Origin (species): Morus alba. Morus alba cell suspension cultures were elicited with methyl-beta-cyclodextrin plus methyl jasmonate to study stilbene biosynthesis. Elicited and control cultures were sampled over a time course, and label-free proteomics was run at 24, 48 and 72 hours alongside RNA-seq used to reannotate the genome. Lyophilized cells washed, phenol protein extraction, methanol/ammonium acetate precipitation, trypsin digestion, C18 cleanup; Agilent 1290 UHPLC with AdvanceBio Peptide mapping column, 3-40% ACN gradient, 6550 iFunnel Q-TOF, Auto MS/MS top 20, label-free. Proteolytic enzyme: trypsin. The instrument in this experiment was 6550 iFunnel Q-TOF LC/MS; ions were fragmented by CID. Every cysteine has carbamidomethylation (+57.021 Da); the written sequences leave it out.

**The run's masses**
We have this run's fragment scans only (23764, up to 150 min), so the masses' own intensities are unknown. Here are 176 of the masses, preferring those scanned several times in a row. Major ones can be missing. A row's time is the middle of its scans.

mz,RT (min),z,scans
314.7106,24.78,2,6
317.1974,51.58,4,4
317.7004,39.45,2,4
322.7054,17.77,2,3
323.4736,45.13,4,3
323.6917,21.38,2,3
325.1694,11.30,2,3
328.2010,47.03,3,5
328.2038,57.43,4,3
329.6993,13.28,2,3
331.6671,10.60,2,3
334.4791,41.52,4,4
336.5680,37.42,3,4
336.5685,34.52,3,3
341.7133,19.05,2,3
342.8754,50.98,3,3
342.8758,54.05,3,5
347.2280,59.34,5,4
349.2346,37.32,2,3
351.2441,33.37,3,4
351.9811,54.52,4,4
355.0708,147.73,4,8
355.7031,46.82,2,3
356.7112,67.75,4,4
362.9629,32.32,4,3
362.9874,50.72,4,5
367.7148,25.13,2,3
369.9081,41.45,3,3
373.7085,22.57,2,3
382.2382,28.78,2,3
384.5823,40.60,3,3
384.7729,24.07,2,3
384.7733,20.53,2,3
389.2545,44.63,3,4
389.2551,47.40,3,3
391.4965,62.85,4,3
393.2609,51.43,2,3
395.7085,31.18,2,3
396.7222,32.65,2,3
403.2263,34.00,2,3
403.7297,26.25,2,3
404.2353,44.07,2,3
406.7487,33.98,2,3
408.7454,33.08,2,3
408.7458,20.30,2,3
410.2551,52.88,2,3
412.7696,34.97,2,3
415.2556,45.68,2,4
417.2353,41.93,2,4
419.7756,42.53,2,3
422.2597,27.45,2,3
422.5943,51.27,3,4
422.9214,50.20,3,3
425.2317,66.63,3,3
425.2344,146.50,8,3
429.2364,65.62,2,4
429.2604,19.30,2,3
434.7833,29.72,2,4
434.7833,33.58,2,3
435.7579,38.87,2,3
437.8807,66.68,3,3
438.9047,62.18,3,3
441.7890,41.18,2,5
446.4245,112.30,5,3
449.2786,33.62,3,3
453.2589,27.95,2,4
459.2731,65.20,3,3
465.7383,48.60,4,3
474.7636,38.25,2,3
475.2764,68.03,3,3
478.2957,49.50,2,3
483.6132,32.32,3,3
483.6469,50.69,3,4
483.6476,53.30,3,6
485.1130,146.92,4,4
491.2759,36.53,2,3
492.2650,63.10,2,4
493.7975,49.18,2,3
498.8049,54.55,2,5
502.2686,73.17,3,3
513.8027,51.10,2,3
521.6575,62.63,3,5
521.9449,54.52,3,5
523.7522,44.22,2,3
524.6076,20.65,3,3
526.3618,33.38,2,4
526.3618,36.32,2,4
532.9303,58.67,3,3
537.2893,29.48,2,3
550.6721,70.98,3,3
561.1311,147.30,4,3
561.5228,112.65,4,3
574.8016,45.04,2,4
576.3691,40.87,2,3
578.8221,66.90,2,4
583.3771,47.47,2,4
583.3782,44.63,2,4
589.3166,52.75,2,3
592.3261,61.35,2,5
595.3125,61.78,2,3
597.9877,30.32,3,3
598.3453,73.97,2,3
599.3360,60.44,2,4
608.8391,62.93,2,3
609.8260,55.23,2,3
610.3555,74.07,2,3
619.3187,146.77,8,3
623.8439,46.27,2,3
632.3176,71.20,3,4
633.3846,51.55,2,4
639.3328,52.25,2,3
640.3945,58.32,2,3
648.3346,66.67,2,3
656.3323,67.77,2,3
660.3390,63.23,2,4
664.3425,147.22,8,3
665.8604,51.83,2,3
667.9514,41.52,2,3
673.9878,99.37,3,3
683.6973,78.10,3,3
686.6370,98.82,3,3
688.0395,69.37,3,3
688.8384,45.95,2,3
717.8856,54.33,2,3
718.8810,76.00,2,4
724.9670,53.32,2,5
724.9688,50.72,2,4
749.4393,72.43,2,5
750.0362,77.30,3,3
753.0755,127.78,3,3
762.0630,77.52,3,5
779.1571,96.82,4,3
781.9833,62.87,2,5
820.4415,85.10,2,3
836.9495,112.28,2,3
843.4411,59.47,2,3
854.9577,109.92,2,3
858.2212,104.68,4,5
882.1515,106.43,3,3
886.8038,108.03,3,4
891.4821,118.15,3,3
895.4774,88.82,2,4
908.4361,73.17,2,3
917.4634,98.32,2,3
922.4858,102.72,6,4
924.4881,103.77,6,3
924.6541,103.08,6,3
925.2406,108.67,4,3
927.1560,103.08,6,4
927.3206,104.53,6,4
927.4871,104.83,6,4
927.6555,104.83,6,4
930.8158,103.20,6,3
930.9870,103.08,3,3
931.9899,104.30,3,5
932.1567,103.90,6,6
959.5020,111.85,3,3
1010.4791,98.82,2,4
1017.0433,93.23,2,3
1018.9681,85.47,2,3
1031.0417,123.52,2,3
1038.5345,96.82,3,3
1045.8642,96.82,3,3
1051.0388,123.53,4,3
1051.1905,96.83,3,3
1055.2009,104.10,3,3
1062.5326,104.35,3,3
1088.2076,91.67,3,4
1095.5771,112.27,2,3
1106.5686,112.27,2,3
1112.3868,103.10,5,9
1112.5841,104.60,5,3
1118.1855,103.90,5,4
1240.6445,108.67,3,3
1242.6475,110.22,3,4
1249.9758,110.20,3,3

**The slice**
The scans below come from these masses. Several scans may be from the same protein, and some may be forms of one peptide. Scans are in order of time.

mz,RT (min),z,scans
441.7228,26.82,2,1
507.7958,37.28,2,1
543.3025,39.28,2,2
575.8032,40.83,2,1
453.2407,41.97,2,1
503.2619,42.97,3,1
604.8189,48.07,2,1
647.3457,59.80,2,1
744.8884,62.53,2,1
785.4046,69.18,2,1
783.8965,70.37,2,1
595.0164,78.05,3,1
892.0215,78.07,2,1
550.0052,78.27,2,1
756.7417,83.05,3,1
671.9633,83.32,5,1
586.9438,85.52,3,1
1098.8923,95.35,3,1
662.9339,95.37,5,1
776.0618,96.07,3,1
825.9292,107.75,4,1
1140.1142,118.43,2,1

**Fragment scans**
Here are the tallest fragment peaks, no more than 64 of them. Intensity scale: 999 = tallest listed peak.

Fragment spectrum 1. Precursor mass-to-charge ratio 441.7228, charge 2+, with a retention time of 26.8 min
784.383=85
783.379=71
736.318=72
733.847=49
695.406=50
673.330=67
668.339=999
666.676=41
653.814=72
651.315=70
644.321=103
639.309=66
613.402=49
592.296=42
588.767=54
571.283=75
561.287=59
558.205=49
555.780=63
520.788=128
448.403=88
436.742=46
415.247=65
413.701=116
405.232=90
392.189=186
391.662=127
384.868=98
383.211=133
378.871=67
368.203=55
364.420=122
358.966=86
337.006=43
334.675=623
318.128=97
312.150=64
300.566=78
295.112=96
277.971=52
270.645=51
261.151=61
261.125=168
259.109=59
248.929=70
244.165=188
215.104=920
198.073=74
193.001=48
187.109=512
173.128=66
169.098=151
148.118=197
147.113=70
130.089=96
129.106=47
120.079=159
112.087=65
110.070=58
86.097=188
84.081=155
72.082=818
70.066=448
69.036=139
Interpretation: VDPYFNK [probable, 85%]
Source protein: a variant or close relative of UDP-arabinopyranose mutase (L484_007366, W9QXM6, Morus notabilis)
Peak labels:
m/z 70.07: immonium P
m/z 72.08: immonium V
m/z 84.08: immonium K-NH3
m/z 120.08: immonium F
m/z 147.11: y1
m/z 187.11: a2
m/z 215.10: b2
m/z 261.13: int(PY)
m/z 261.15: y2
m/z 312.15: b3
m/z 334.68: y5++
m/z 392.19: y6++
m/z 571.28: y4
m/z 651.32: y5-NH3
m/z 668.34: y5
m/z 736.32: b6
m/z 783.38: y6

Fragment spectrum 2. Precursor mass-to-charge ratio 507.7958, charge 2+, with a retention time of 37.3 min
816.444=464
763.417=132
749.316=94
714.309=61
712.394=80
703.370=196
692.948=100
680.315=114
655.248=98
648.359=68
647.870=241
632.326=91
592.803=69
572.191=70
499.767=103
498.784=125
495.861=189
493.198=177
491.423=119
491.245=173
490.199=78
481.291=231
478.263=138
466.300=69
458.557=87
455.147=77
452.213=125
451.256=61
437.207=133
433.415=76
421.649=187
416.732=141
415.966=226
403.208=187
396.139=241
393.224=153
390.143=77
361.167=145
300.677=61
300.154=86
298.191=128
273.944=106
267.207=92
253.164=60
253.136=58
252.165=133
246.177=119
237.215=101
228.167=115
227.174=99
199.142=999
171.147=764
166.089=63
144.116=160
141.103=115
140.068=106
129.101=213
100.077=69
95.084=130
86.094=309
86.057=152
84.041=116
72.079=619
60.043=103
Interpretation: VVLADGDVVK [probable, 90%]
Source protein: D-lactate dehydrogenase (cytochrome) (L484_012416, W9S121, Morus notabilis)
Peak labels:
m/z 72.08: immonium V
m/z 86.09: immonium L/I
m/z 129.10: y1-H2O
m/z 171.15: a2
m/z 199.14: b2
m/z 246.18: y2
m/z 300.15: int(LAD)
m/z 498.78: parent-H2O++
m/z 632.33: y6
m/z 703.37: y7
m/z 816.44: y8

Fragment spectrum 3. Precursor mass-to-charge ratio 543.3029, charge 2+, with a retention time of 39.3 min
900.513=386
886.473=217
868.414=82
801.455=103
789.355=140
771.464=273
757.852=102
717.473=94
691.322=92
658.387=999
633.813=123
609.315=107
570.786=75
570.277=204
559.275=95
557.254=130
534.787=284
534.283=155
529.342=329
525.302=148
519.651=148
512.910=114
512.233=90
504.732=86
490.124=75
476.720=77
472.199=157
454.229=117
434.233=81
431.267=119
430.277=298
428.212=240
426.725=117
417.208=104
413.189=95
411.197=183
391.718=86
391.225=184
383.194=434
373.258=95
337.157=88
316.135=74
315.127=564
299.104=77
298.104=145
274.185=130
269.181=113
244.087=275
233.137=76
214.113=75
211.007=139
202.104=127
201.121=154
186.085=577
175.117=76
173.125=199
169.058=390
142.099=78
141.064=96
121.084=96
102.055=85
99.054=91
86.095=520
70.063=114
Interpretation: ANEIEVGVVR [secure, 99%]
Source protein: Proteasome subunit alpha type-6 (L484_008166, W9SHH6, Morus notabilis)
Peak labels:
m/z 86.10: immonium L/I
m/z 102.06: immonium E
m/z 169.06: b2-NH3
m/z 175.12: y1
m/z 186.09: b2
m/z 274.19: y2
m/z 298.10: b3-NH3
m/z 315.13: b3
m/z 373.26: y3
m/z 428.21: b4
m/z 430.28: y4
m/z 529.34: y5
m/z 534.28: parent-H2O++
m/z 534.79: parent-NH3++
m/z 557.25: b5
m/z 658.39: y6
m/z 771.46: y7
m/z 900.51: y8

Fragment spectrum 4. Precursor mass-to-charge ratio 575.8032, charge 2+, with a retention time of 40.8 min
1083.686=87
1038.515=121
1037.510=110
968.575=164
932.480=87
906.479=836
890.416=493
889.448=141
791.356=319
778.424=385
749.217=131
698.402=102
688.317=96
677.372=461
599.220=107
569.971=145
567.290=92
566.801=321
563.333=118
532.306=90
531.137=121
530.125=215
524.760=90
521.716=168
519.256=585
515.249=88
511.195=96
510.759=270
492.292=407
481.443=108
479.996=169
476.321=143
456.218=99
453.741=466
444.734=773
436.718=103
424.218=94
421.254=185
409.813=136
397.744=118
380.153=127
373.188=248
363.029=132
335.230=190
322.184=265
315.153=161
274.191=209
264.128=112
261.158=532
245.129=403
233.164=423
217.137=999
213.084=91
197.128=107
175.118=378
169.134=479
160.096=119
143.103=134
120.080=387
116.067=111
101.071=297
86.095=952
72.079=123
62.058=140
Interpretation: IMQTNAAVFR [secure, 99%]
Source protein: Succinate dehydrogenase [ubiquinone] flavoprotein subunit, mitochondrial (L484_026826, W9SD93, Morus notabilis)
Peak labels:
m/z 72.08: immonium V
m/z 86.10: immonium L/I
m/z 101.07: immonium Q
m/z 120.08: immonium F
m/z 175.12: y1
m/z 217.14: a2
m/z 245.13: b2
m/z 322.18: y2
m/z 373.19: b3
m/z 421.25: y3
m/z 444.73: y8-H2O++
m/z 453.74: y8++
m/z 492.29: y4
m/z 510.76: y9-NH3++
m/z 519.26: y9++
m/z 563.33: y5
m/z 566.80: parent-H2O++
m/z 567.29: parent-NH3++
m/z 677.37: y6
m/z 778.42: y7
m/z 889.45: y8-NH3
m/z 906.48: y8
m/z 1037.51: y9
m/z 1038.52: y9 isotope

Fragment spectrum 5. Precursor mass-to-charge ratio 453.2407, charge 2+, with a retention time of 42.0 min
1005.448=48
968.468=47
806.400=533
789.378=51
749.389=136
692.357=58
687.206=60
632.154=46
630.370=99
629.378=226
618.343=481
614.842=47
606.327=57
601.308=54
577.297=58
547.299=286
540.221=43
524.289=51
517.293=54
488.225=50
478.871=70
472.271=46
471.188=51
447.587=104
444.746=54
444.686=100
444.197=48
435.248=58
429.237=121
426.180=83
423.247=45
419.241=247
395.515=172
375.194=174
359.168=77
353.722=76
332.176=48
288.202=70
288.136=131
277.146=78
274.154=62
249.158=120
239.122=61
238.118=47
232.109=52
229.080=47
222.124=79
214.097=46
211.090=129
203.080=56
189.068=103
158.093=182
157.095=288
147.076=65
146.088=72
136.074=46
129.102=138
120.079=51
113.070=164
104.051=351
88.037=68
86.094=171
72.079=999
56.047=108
Interpretation: VGMAQMLR [secure, 99%]
Source protein: Putative pyridoxal biosynthesis protein (L484_026191, W9R6F5, Morus notabilis)
Peak labels:
m/z 72.08: immonium V
m/z 86.09: immonium L/I
m/z 104.05: immonium M
m/z 129.10: a2
m/z 157.10: b2
m/z 158.09: y1-NH3
m/z 189.07: int(GM)
m/z 274.15: y4++
m/z 288.14: b3
m/z 288.20: y2
m/z 359.17: b4
m/z 375.19: y6++
m/z 419.24: y3
m/z 547.30: y4
m/z 601.31: y5-NH3
m/z 618.34: y5
m/z 749.39: y6
m/z 789.38: y7-NH3
m/z 806.40: y7

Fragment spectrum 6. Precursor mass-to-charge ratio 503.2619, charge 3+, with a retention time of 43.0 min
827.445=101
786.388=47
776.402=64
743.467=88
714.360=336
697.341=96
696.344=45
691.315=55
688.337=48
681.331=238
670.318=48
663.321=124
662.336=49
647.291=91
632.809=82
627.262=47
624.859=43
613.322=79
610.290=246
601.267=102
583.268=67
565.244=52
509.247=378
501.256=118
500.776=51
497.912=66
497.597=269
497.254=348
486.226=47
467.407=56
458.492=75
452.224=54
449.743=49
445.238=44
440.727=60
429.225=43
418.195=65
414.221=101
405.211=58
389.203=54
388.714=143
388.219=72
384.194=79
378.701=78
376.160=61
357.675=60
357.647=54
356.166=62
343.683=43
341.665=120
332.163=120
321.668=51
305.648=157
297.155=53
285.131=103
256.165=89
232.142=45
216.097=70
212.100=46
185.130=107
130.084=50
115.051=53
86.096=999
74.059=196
Interpretation: FHAGSTILATGGYGR [secure, 99%]
Source protein: Succinate dehydrogenase [ubiquinone] flavoprotein subunit, mitochondrial (L484_026826, W9SD93, Morus notabilis)
Peak labels:
m/z 74.06: immonium T
m/z 86.10: immonium L/I
m/z 115.05: int(GG)
m/z 216.10: int(AGS)
m/z 232.14: y2
m/z 285.13: b2
m/z 305.65: y6++
m/z 332.16: y7-H2O++
m/z 356.17: b3
m/z 357.68: b7++
m/z 389.20: y8-NH3++
m/z 414.22: b8++
m/z 449.74: b9++
m/z 452.22: y4
m/z 497.25: parent-H2O+++
m/z 509.25: y5
m/z 583.27: b6-H2O
m/z 601.27: b6
m/z 610.29: y6
m/z 663.32: y7-H2O
m/z 681.33: y7
m/z 696.34: b7-H2O
m/z 714.36: b7
m/z 776.40: y8-H2O
m/z 827.45: b8

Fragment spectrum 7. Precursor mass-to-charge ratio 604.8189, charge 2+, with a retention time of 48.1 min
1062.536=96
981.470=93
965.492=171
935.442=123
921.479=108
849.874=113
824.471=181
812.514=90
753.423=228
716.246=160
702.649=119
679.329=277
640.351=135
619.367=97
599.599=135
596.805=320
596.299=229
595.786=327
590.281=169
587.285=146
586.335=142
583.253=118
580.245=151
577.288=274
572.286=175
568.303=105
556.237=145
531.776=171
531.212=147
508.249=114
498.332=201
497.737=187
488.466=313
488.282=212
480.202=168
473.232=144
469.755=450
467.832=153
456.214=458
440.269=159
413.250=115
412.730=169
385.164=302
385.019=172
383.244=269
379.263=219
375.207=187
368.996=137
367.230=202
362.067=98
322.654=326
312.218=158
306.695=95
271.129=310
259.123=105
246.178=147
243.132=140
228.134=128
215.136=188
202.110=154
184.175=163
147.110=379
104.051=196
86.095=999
Interpretation: [Formyl]-EINALEQHVK [probable, 90%]
Source protein: UDP-arabinopyranose mutase (L484_007366, W9QXM6, Morus notabilis)
Peak labels:
m/z 86.10: immonium L/I
m/z 147.11: y1
m/z 243.13: a2
m/z 246.18: y2
m/z 271.13: b2
m/z 383.24: y3
m/z 385.16: b3
m/z 412.73: y7++
m/z 456.21: b4
m/z 469.76: y8++
m/z 473.23: b8-H2O++
m/z 508.25: int(LEQH)
m/z 596.30: parent-NH3++
m/z 596.81: parent-NH3++ isotope
m/z 640.35: y5
m/z 753.42: y6
m/z 824.47: y7
m/z 921.48: y8-NH3
m/z 1062.54: b9

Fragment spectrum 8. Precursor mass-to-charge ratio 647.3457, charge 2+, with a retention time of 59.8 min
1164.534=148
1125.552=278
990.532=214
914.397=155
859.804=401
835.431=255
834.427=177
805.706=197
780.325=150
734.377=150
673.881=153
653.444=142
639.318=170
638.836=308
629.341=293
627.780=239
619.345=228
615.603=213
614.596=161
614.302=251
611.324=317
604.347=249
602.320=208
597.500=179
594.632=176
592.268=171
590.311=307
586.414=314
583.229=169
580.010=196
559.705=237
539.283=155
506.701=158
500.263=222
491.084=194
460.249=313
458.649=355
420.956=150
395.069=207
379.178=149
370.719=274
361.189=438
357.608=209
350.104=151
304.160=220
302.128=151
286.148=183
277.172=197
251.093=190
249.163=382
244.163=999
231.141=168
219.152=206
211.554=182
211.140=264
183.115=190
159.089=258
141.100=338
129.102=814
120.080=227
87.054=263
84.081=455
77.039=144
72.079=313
Interpretation: K[Formyl]FGVTEFVNPK [favoured, 80%]; alternatively [Formyl]-KFGVTEFVNPK [outside chance, 5%]
The fragments leave the site open.
Source protein: Alcohol dehydrogenase 1 (L484_000865, W9SL73, Morus notabilis)
Peak labels (best match):
m/z 72.08: immonium V
m/z 84.08: immonium K-NH3
m/z 87.05: immonium N
m/z 120.08: immonium F
m/z 129.10: a1
m/z 244.16: y2
m/z 286.15: b2-H2O
m/z 304.16: b2
m/z 361.19: b3
m/z 460.25: b4
m/z 604.35: y5
m/z 638.84: parent-NH3++
m/z 834.43: y7
m/z 990.53: y9

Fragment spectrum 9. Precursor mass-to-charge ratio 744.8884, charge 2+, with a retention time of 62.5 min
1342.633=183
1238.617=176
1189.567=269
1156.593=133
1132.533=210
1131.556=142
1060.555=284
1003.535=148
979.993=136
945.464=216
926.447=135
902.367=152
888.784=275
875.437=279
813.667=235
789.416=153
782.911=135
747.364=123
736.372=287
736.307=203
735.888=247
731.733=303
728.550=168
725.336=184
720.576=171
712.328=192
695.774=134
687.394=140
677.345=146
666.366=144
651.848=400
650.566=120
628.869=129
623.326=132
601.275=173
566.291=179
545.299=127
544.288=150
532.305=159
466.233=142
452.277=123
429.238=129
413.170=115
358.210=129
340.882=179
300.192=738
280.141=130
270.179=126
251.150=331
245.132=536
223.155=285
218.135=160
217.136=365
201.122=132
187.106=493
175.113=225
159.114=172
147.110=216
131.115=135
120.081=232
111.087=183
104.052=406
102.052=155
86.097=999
Interpretation: unidentified

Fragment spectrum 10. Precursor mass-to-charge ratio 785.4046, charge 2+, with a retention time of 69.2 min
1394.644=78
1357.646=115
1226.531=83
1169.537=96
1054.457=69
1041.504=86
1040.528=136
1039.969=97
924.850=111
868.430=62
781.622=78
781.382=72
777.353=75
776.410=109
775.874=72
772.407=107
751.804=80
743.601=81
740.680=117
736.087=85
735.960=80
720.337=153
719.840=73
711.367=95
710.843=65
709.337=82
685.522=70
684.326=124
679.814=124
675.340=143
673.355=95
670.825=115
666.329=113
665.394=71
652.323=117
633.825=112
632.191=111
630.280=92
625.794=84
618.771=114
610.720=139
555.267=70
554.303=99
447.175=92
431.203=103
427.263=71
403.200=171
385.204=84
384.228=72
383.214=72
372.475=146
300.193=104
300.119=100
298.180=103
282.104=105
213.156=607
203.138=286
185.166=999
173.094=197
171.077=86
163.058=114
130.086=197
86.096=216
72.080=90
Interpretation: VLSTEEIDEHLTAI [uncertain, 55%]
Source protein: Proteasome subunit alpha type-6 (L484_008166, W9SHH6, Morus notabilis), if the peptide is right
Peak labels:
m/z 72.08: immonium V
m/z 86.10: immonium L/I
m/z 185.17: a2
m/z 203.14: y2
m/z 213.16: b2
m/z 300.19: b3
m/z 447.18: int(STEE)
m/z 633.83: b11++
m/z 675.34: b12-H2O++
m/z 684.33: b12++
m/z 710.84: b13-H2O++
m/z 772.41: b7
m/z 776.41: parent-H2O++
m/z 1040.53: y9
m/z 1357.65: y12

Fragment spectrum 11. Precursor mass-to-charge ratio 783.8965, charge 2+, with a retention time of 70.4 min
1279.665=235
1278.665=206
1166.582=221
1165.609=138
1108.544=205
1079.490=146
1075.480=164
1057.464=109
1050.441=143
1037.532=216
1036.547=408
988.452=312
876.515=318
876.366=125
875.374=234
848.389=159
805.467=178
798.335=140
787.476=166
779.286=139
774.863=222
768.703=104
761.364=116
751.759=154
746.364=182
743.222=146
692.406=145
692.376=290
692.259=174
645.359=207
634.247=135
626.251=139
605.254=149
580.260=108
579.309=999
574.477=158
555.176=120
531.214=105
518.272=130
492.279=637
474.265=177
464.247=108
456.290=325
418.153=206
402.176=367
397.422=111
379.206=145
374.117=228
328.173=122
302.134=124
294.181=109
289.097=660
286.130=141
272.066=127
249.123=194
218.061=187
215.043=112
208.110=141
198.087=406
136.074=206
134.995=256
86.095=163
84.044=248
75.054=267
Interpretation: GCALECAILSPTFK [probable, 90%]
Source protein: Heat shock 70 kDa protein 15 (L484_026175, W9R6E1, Morus notabilis)
Peak labels:
m/z 84.04: immonium E-H2O
m/z 86.10: immonium L/I
m/z 218.06: b2
m/z 249.12: int(TF)
m/z 289.10: b3
m/z 294.18: y2
m/z 402.18: b4
m/z 474.27: y4-H2O
m/z 492.28: y4
m/z 531.21: b5
m/z 579.31: y5
m/z 692.41: y6
m/z 746.36: y13-H2O++
m/z 787.48: y7-H2O
m/z 805.47: y7
m/z 875.37: b8
m/z 876.52: y8
m/z 988.45: b9
m/z 1036.55: y9
m/z 1057.46: b10-H2O
m/z 1075.48: b10
m/z 1165.61: y10
m/z 1278.67: y11
m/z 1279.67: y11 isotope

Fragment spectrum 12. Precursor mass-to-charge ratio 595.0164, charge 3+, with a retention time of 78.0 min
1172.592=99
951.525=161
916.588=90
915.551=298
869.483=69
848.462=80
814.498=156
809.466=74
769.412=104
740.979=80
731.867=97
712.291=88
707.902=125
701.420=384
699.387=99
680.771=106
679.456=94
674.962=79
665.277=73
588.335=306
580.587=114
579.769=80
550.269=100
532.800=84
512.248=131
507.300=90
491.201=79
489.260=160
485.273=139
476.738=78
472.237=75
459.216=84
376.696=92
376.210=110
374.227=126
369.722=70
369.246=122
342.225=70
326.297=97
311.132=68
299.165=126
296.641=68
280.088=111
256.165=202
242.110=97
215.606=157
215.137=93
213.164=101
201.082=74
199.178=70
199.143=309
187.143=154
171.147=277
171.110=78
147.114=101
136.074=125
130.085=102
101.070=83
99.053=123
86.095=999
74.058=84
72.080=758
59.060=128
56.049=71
Interpretation: VVGLAAGSNVTLLVDQVK [secure, 99%]
Source protein: 1-deoxy-D-xylulose-5-phosphate reductoisomerase (DXR, A0A1D8KVV4, Morus alba)
Peak labels:
m/z 72.08: immonium V
m/z 86.10: immonium L/I
m/z 101.07: immonium Q
m/z 130.09: y1-NH3
m/z 147.11: y1
m/z 171.15: a2
m/z 199.14: b2
m/z 256.17: b3
m/z 369.25: b4
m/z 472.24: y4-NH3
m/z 489.26: y4
m/z 588.34: y5
m/z 699.39: y14-NH3++
m/z 701.42: y6
m/z 707.90: y14++
m/z 769.41: b9
m/z 814.50: y7
m/z 915.55: y8
m/z 951.53: b11-H2O

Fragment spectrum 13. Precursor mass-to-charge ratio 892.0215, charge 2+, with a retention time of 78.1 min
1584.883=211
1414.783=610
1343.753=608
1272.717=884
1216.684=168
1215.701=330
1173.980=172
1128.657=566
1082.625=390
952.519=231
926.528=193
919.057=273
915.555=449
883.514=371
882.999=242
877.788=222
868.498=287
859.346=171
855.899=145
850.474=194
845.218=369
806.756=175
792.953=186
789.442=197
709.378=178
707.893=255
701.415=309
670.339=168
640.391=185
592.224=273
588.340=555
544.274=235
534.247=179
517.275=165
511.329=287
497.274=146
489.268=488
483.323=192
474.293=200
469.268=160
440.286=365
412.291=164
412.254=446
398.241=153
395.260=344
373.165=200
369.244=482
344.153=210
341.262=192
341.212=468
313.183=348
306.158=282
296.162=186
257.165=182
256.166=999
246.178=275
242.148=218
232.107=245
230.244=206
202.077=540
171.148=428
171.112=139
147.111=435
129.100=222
The same neutral mass as scan 12, at another charge and at about the same time. The peaks in common include that scan's b3, b4, y1, y4, y5, y6, y8 and y14++.
Interpretation: VVGLAAGSNVTLLVDQVK [secure, 99%]
Source protein: 1-deoxy-D-xylulose-5-phosphate reductoisomerase (DXR, A0A1D8KVV4, Morus alba)
Peak labels:
m/z 147.11: y1
m/z 171.11: int(GL)
m/z 171.15: a2
m/z 242.15: int(GLA)
m/z 246.18: y2
m/z 256.17: b3
m/z 369.24: b4
m/z 412.29: a5
m/z 440.29: b5
m/z 489.27: y4
m/z 511.33: b6
m/z 588.34: y5
m/z 701.42: y6
m/z 707.89: y14++
m/z 792.95: y16++
m/z 850.47: b10-H2O
m/z 868.50: b10
m/z 883.00: parent-H2O++
m/z 883.51: parent-NH3++
m/z 915.56: y8
m/z 952.52: b11-NH3
m/z 1082.63: b12
m/z 1128.66: y10
m/z 1215.70: y11
m/z 1272.72: y12
m/z 1343.75: y13
m/z 1414.78: y14
m/z 1584.88: y16

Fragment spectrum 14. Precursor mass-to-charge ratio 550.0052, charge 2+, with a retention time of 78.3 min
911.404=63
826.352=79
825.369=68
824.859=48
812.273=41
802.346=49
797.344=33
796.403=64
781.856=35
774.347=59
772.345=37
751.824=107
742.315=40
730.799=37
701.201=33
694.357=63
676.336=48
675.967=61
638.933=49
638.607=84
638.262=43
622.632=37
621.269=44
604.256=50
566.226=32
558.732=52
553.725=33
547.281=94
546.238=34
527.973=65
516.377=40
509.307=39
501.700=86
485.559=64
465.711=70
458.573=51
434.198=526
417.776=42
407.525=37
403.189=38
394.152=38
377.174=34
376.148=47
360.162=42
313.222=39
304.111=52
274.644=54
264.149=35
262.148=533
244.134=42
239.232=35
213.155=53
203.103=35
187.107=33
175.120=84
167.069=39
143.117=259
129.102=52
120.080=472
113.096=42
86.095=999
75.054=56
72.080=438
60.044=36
Interpretation: unassigned

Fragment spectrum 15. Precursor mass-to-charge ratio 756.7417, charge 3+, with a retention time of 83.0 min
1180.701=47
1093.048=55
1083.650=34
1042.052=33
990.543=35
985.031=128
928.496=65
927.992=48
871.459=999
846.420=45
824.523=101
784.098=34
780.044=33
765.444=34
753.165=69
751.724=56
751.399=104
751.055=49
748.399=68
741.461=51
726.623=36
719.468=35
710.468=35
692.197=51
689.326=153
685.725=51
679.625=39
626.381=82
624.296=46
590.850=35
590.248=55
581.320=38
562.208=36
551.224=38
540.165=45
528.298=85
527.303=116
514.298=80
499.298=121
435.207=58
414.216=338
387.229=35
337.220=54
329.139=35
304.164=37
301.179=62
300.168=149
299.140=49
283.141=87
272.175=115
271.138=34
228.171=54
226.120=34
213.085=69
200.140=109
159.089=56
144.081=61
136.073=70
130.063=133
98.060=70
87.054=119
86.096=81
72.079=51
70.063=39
Interpretation: WLNIPDYDAPTQLVKPLER [secure, 99%]
Source protein: UDP-arabinopyranose mutase (L484_007366, W9QXM6, Morus notabilis)
Peak labels:
m/z 70.06: immonium P
m/z 72.08: immonium V
m/z 86.10: immonium L/I
m/z 87.05: immonium N
m/z 136.07: immonium Y
m/z 159.09: immonium W
m/z 213.09: int(PD)
m/z 228.17: int(VK)
m/z 272.18: a2
m/z 300.17: b2
m/z 304.16: y2
m/z 414.22: b3
m/z 514.30: y4
m/z 527.30: b4
m/z 590.85: y10++
m/z 626.38: y11++
m/z 741.46: y6
m/z 751.06: parent-NH3+++
m/z 871.46: y15++
m/z 927.99: y16++
m/z 928.50: y16++ isotope
m/z 985.03: y17++
m/z 1083.65: y9
m/z 1180.70: y10

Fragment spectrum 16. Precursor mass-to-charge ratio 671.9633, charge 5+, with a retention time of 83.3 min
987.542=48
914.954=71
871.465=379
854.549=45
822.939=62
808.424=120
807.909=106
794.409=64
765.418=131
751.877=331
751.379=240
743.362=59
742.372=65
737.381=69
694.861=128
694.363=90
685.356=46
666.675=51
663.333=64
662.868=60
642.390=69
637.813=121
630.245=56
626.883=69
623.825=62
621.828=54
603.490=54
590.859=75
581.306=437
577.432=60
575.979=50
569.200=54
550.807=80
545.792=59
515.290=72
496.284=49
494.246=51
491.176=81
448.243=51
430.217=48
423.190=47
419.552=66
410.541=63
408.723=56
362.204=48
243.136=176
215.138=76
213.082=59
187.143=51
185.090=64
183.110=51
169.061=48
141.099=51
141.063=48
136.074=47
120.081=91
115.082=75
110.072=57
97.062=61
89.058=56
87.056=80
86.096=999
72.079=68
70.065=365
Interpretation: EGVHTAVSHGLWLNIPDYDAPTQLVKPLER [probable, 90%]
Source protein: a variant or close relative of UDP-arabinopyranose mutase (L484_007366, W9QXM6, Morus notabilis)
Peak labels:
m/z 70.07: immonium P
m/z 72.08: immonium V
m/z 86.10: immonium L/I
m/z 87.06: immonium N
m/z 110.07: immonium H
m/z 136.07: immonium Y
m/z 169.06: b2-H2O
m/z 215.14: int(LE-CO)
m/z 243.14: int(LE)
m/z 491.18: int(PDYD)
m/z 494.25: int(HGLW)
m/z 496.28: y4-H2O
m/z 581.31: y15+++
m/z 590.86: y10++
m/z 637.81: b12++
m/z 642.39: y5
m/z 685.36: b13-H2O++
m/z 694.36: b7
m/z 742.37: b14-H2O++
m/z 751.38: b14++
m/z 751.88: b14++ isotope
m/z 765.42: y13++
m/z 807.91: b15++
m/z 822.94: y14++
m/z 854.55: y7
m/z 871.47: y15++

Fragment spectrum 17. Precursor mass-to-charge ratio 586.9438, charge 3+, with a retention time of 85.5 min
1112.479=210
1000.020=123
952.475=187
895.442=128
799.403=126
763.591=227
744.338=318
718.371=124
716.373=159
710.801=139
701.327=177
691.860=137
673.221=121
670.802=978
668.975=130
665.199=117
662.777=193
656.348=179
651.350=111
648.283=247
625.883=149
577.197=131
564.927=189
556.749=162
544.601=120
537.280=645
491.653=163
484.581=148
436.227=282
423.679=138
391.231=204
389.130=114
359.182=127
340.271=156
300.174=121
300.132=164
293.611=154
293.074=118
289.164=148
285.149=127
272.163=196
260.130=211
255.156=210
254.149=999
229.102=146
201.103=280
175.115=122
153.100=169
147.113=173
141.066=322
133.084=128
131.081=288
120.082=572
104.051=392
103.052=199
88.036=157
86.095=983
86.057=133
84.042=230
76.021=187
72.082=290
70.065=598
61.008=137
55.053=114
Interpretation: GTLFPMCGMNLTFNR [secure, 99%]
Source protein: UDP-arabinopyranose mutase (L484_007366, W9QXM6, Morus notabilis)
Peak labels:
m/z 70.07: immonium P
m/z 86.10: immonium L/I
m/z 104.05: immonium M
m/z 120.08: immonium F
m/z 131.08: a2
m/z 141.07: b2-H2O
m/z 229.10: int(PM)
m/z 254.15: b3-H2O
m/z 272.16: b3
m/z 289.16: y2
m/z 389.13: int(PMC)
m/z 436.23: y3
m/z 537.28: y4
m/z 556.75: y9++
m/z 577.20: int(PMCGM)
m/z 670.80: y11++
m/z 744.34: y12++
m/z 895.44: y7
m/z 952.48: y8
m/z 1112.48: y9

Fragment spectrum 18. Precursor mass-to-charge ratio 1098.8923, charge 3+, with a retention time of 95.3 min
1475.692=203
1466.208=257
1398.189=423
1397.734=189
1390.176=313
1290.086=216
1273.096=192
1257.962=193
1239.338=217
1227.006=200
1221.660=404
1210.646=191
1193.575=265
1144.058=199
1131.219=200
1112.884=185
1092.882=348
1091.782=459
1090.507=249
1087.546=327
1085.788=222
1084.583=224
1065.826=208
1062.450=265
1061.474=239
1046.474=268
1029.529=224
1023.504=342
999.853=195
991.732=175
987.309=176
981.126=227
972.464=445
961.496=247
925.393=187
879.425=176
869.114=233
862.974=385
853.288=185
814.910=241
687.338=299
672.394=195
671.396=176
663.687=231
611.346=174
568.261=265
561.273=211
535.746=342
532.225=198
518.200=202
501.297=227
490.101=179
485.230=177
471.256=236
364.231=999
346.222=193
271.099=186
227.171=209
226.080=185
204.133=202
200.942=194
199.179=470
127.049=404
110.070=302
Interpretation: LIHHAVDSGVTFLDTSDLYGPFTNEILLGK and a sodium ion in place of a proton (+21.982 Da), position not fixed by the fragments [uncertain, 40%]
Source protein: NADP-dependent oxidoreductase domain-containing protein (L484_021760, W9RWA1, Morus notabilis), if the peptide is right
Peak labels:
m/z 110.07: immonium H
m/z 199.18: a2
m/z 204.13: y2
m/z 227.17: b2
m/z 346.22: b3-H2O
m/z 364.23: b3
m/z 501.30: b4
m/z 671.40: b6
m/z 961.50: b18++
m/z 1023.50: y28+++
m/z 1029.53: b10
m/z 1092.88: parent-H2O+++
m/z 1193.58: b22++
m/z 1210.65: y11
m/z 1466.21: y27++

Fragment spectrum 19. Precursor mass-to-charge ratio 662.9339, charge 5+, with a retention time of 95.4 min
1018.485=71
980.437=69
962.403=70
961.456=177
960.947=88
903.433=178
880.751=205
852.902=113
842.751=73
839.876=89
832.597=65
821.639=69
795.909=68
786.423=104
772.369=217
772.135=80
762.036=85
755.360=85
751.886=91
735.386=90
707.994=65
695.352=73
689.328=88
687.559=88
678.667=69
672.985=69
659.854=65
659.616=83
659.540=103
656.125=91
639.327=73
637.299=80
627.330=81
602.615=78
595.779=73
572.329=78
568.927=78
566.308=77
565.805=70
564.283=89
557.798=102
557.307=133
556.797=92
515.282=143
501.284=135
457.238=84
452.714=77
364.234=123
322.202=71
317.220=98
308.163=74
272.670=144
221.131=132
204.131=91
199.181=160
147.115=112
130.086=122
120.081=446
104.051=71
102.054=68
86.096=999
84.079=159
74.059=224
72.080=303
Interpretation: LIHHAVDSGVTFLDTSDLYGPFTNEILLGK + a calcium ion in place of two protons (+37.947 Da) (site open) [probable, 90%]
Source protein: NADP-dependent oxidoreductase domain-containing protein (L484_021760, W9RWA1, Morus notabilis)
Peak labels:
m/z 72.08: immonium V
m/z 74.06: y1++
m/z 84.08: immonium K-NH3
m/z 86.10: immonium L/I
m/z 120.08: immonium F
m/z 130.09: y1-NH3
m/z 147.12: y1
m/z 199.18: a2
m/z 204.13: y2
m/z 317.22: y3
m/z 364.23: b3
m/z 501.28: b4
m/z 515.28: b10++
m/z 556.80: b11-H2O++
m/z 565.81: b11++
m/z 566.31: b11++ isotope
m/z 572.33: b5
m/z 639.33: b12++
m/z 695.35: y12++
m/z 751.89: y13++
m/z 786.42: b7
m/z 852.90: y15++
m/z 903.43: y16++
m/z 960.95: y17++
m/z 961.46: y17++ isotope

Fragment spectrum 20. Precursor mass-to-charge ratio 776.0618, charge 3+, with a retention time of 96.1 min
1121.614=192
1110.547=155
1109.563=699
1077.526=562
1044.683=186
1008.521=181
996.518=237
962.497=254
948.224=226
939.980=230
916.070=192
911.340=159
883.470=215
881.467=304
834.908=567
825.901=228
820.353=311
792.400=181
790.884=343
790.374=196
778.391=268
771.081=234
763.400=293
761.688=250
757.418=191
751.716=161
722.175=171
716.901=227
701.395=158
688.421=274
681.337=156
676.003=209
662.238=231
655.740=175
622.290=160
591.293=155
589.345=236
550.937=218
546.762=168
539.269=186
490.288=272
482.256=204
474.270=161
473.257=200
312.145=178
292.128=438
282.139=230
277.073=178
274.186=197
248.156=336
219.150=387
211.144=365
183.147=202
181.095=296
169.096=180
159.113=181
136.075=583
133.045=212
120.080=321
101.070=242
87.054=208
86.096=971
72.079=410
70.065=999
Interpretation: VFAGVVQLGSYQPAMPFMEVR [probable, 90%]
Source protein: Heat shock 70 kDa protein 8 (L484_012384, W9S937, Morus notabilis)
Peak labels:
m/z 70.07: immonium P
m/z 72.08: immonium V
m/z 86.10: immonium L/I
m/z 101.07: immonium Q
m/z 120.08: immonium F
m/z 136.08: immonium Y
m/z 219.15: a2
m/z 274.19: y2
m/z 474.27: b5
m/z 539.27: y9++
m/z 681.34: y5
m/z 701.40: b7
m/z 778.39: y6
m/z 1077.53: y9
m/z 1121.61: b11

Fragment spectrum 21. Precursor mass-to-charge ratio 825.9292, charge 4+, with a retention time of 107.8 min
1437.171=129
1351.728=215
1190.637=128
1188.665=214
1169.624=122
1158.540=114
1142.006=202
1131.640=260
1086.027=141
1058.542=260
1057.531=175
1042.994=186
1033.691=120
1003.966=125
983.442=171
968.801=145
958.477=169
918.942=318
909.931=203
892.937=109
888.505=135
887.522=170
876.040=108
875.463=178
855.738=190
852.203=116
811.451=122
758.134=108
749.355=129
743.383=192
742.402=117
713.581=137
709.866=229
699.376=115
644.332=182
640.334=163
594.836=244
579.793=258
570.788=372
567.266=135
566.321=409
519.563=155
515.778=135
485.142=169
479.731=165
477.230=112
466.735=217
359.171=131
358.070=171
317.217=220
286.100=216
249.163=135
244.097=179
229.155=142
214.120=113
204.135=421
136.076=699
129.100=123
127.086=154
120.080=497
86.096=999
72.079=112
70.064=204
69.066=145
Interpretation: LIHHAVDS[Formyl]GVTFLDTSDLYGPFTNEILLGK [outside chance, 15%]; alternatively [Formyl]-LIHHAVDSGVTFLDTSDLYGPFTNEILLGK [outside chance, 10%]
The fragments leave the site open.
Source protein: NADP-dependent oxidoreductase domain-containing protein (L484_021760, W9RWA1, Morus notabilis), if the peptide is right
Peak labels (best match):
m/z 70.06: immonium P
m/z 72.08: immonium V
m/z 86.10: immonium L/I
m/z 120.08: immonium F
m/z 136.08: immonium Y
m/z 204.14: y2
m/z 317.22: y3
m/z 566.32: y10++
m/z 570.79: b11-H2O++
m/z 579.79: b11++
m/z 594.84: y11++
m/z 644.33: b12-H2O++
m/z 709.87: b13++
m/z 875.46: y16-H2O++
m/z 887.52: y8
m/z 909.93: b17-H2O++
m/z 918.94: b17++
m/z 958.48: b9
m/z 1057.53: b10
m/z 1131.64: y10
m/z 1188.67: y11
m/z 1351.73: y12

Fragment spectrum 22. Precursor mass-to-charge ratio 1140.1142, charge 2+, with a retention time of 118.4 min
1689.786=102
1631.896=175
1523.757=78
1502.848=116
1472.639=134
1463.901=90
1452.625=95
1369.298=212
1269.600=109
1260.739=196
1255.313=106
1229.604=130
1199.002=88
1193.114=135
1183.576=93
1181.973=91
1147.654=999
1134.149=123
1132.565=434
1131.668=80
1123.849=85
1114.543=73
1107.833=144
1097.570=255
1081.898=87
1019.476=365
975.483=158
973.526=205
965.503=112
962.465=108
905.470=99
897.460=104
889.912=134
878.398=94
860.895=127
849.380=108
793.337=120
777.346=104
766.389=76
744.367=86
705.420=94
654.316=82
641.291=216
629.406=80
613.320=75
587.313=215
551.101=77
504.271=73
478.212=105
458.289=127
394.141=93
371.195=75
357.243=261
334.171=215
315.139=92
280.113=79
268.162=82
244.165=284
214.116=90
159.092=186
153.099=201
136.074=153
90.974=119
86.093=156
Interpretation: GIYWQEELIPFFQAVTLPK [secure, 99%]
Source protein: UDP-arabinopyranose mutase (L484_007366, W9QXM6, Morus notabilis)
Peak labels:
m/z 136.07: immonium Y
m/z 153.10: b2-H2O
m/z 159.09: immonium W
m/z 244.17: y2
m/z 334.17: b3
m/z 357.24: y3
m/z 458.29: y4
m/z 777.35: b6
m/z 973.53: y16++
m/z 1019.48: b8
m/z 1114.54: b9-H2O
m/z 1132.57: b9
m/z 1147.65: y10
m/z 1229.60: b10
m/z 1260.74: y11
m/z 1502.85: y13
m/z 1523.76: b12
m/z 1631.90: y14

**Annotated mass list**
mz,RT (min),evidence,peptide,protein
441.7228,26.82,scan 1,VDPYFNK,a variant or close relative of UDP-arabinopyranose mutase (W9QXM6)
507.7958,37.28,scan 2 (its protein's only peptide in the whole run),VVLADGDVVK,D-lactate dehydrogenase (cytochrome) (W9S121) (rests on one peptide)
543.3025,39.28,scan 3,ANEIEVGVVR,Proteasome subunit alpha type-6 (W9SHH6)
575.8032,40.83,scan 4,IMQTNAAVFR,"Succinate dehydrogenase [ubiquinone] flavoprotein subunit, mitochondrial (W9SD93)"
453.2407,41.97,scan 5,VGMAQMLR,Putative pyridoxal biosynthesis protein (W9R6F5)
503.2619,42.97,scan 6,FHAGSTILATGGYGR,"Succinate dehydrogenase [ubiquinone] flavoprotein subunit, mitochondrial (W9SD93)"
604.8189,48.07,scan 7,[Formyl]-EINALEQHVK,UDP-arabinopyranose mutase (W9QXM6)
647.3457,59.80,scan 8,K[Formyl]FGVTEFVNPK (site uncertain),Alcohol dehydrogenase 1 (W9SL73)
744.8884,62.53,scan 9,unknown,-
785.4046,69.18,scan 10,VLSTEEIDEHLTAI (uncertain),"Proteasome subunit alpha type-6 (W9SHH6), if the peptide is right"
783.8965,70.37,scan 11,GCALECAILSPTFK,Heat shock 70 kDa protein 15 (W9R6E1)
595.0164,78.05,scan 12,VVGLAAGSNVTLLVDQVK,DXR
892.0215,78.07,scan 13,VVGLAAGSNVTLLVDQVK,DXR
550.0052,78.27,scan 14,unknown,-
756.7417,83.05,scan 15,WLNIPDYDAPTQLVKPLER,UDP-arabinopyranose mutase (W9QXM6)
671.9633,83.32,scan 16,EGVHTAVSHGLWLNIPDYDAPTQLVKPLER,a variant or close relative of UDP-arabinopyranose mutase (W9QXM6)
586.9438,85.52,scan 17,GTLFPMCGMNLTFNR,UDP-arabinopyranose mutase (W9QXM6)
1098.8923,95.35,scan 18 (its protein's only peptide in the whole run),LIHHAVDSGVTFLDTSDLYGPFTNEILLGK with a sodium ion in place of a proton (+21.982 Da); the site is not settled (only a guess),"NADP-dependent oxidoreductase domain-containing protein (W9RWA1), if the peptide is right (rests on one peptide)"
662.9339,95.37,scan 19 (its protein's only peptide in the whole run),"LIHHAVDSGVTFLDTSDLYGPFTNEILLGK, carrying a calcium ion in place of two protons (+37.947 Da) at an undetermined site",NADP-dependent oxidoreductase domain-containing protein (W9RWA1) (rests on one peptide)
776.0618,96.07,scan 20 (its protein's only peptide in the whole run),VFAGVVQLGSYQPAMPFMEVR,Heat shock 70 kDa protein 8 (W9S937) (rests on one peptide)
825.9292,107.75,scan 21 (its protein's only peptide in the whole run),LIHHAVDS[Formyl]GVTFLDTSDLYGPFTNEILLGK (only a guess),"NADP-dependent oxidoreductase domain-containing protein (W9RWA1), if the peptide is right (rests on one peptide)"
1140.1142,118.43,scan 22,GIYWQEELIPFFQAVTLPK,UDP-arabinopyranose mutase (W9QXM6)

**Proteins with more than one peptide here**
- Scans 1, 7, 15, 16, 17 and 22: 6 peptides of UDP-arabinopyranose mutase (L484_007366, W9QXM6, Morus notabilis) or of its close relatives.
- Scans 4 and 6: 2 peptides of Succinate dehydrogenase [ubiquinone] flavoprotein subunit, mitochondrial (L484_026826, W9SD93, Morus notabilis). These scans cover residues 242-256 and 501-510 of its 627 residues.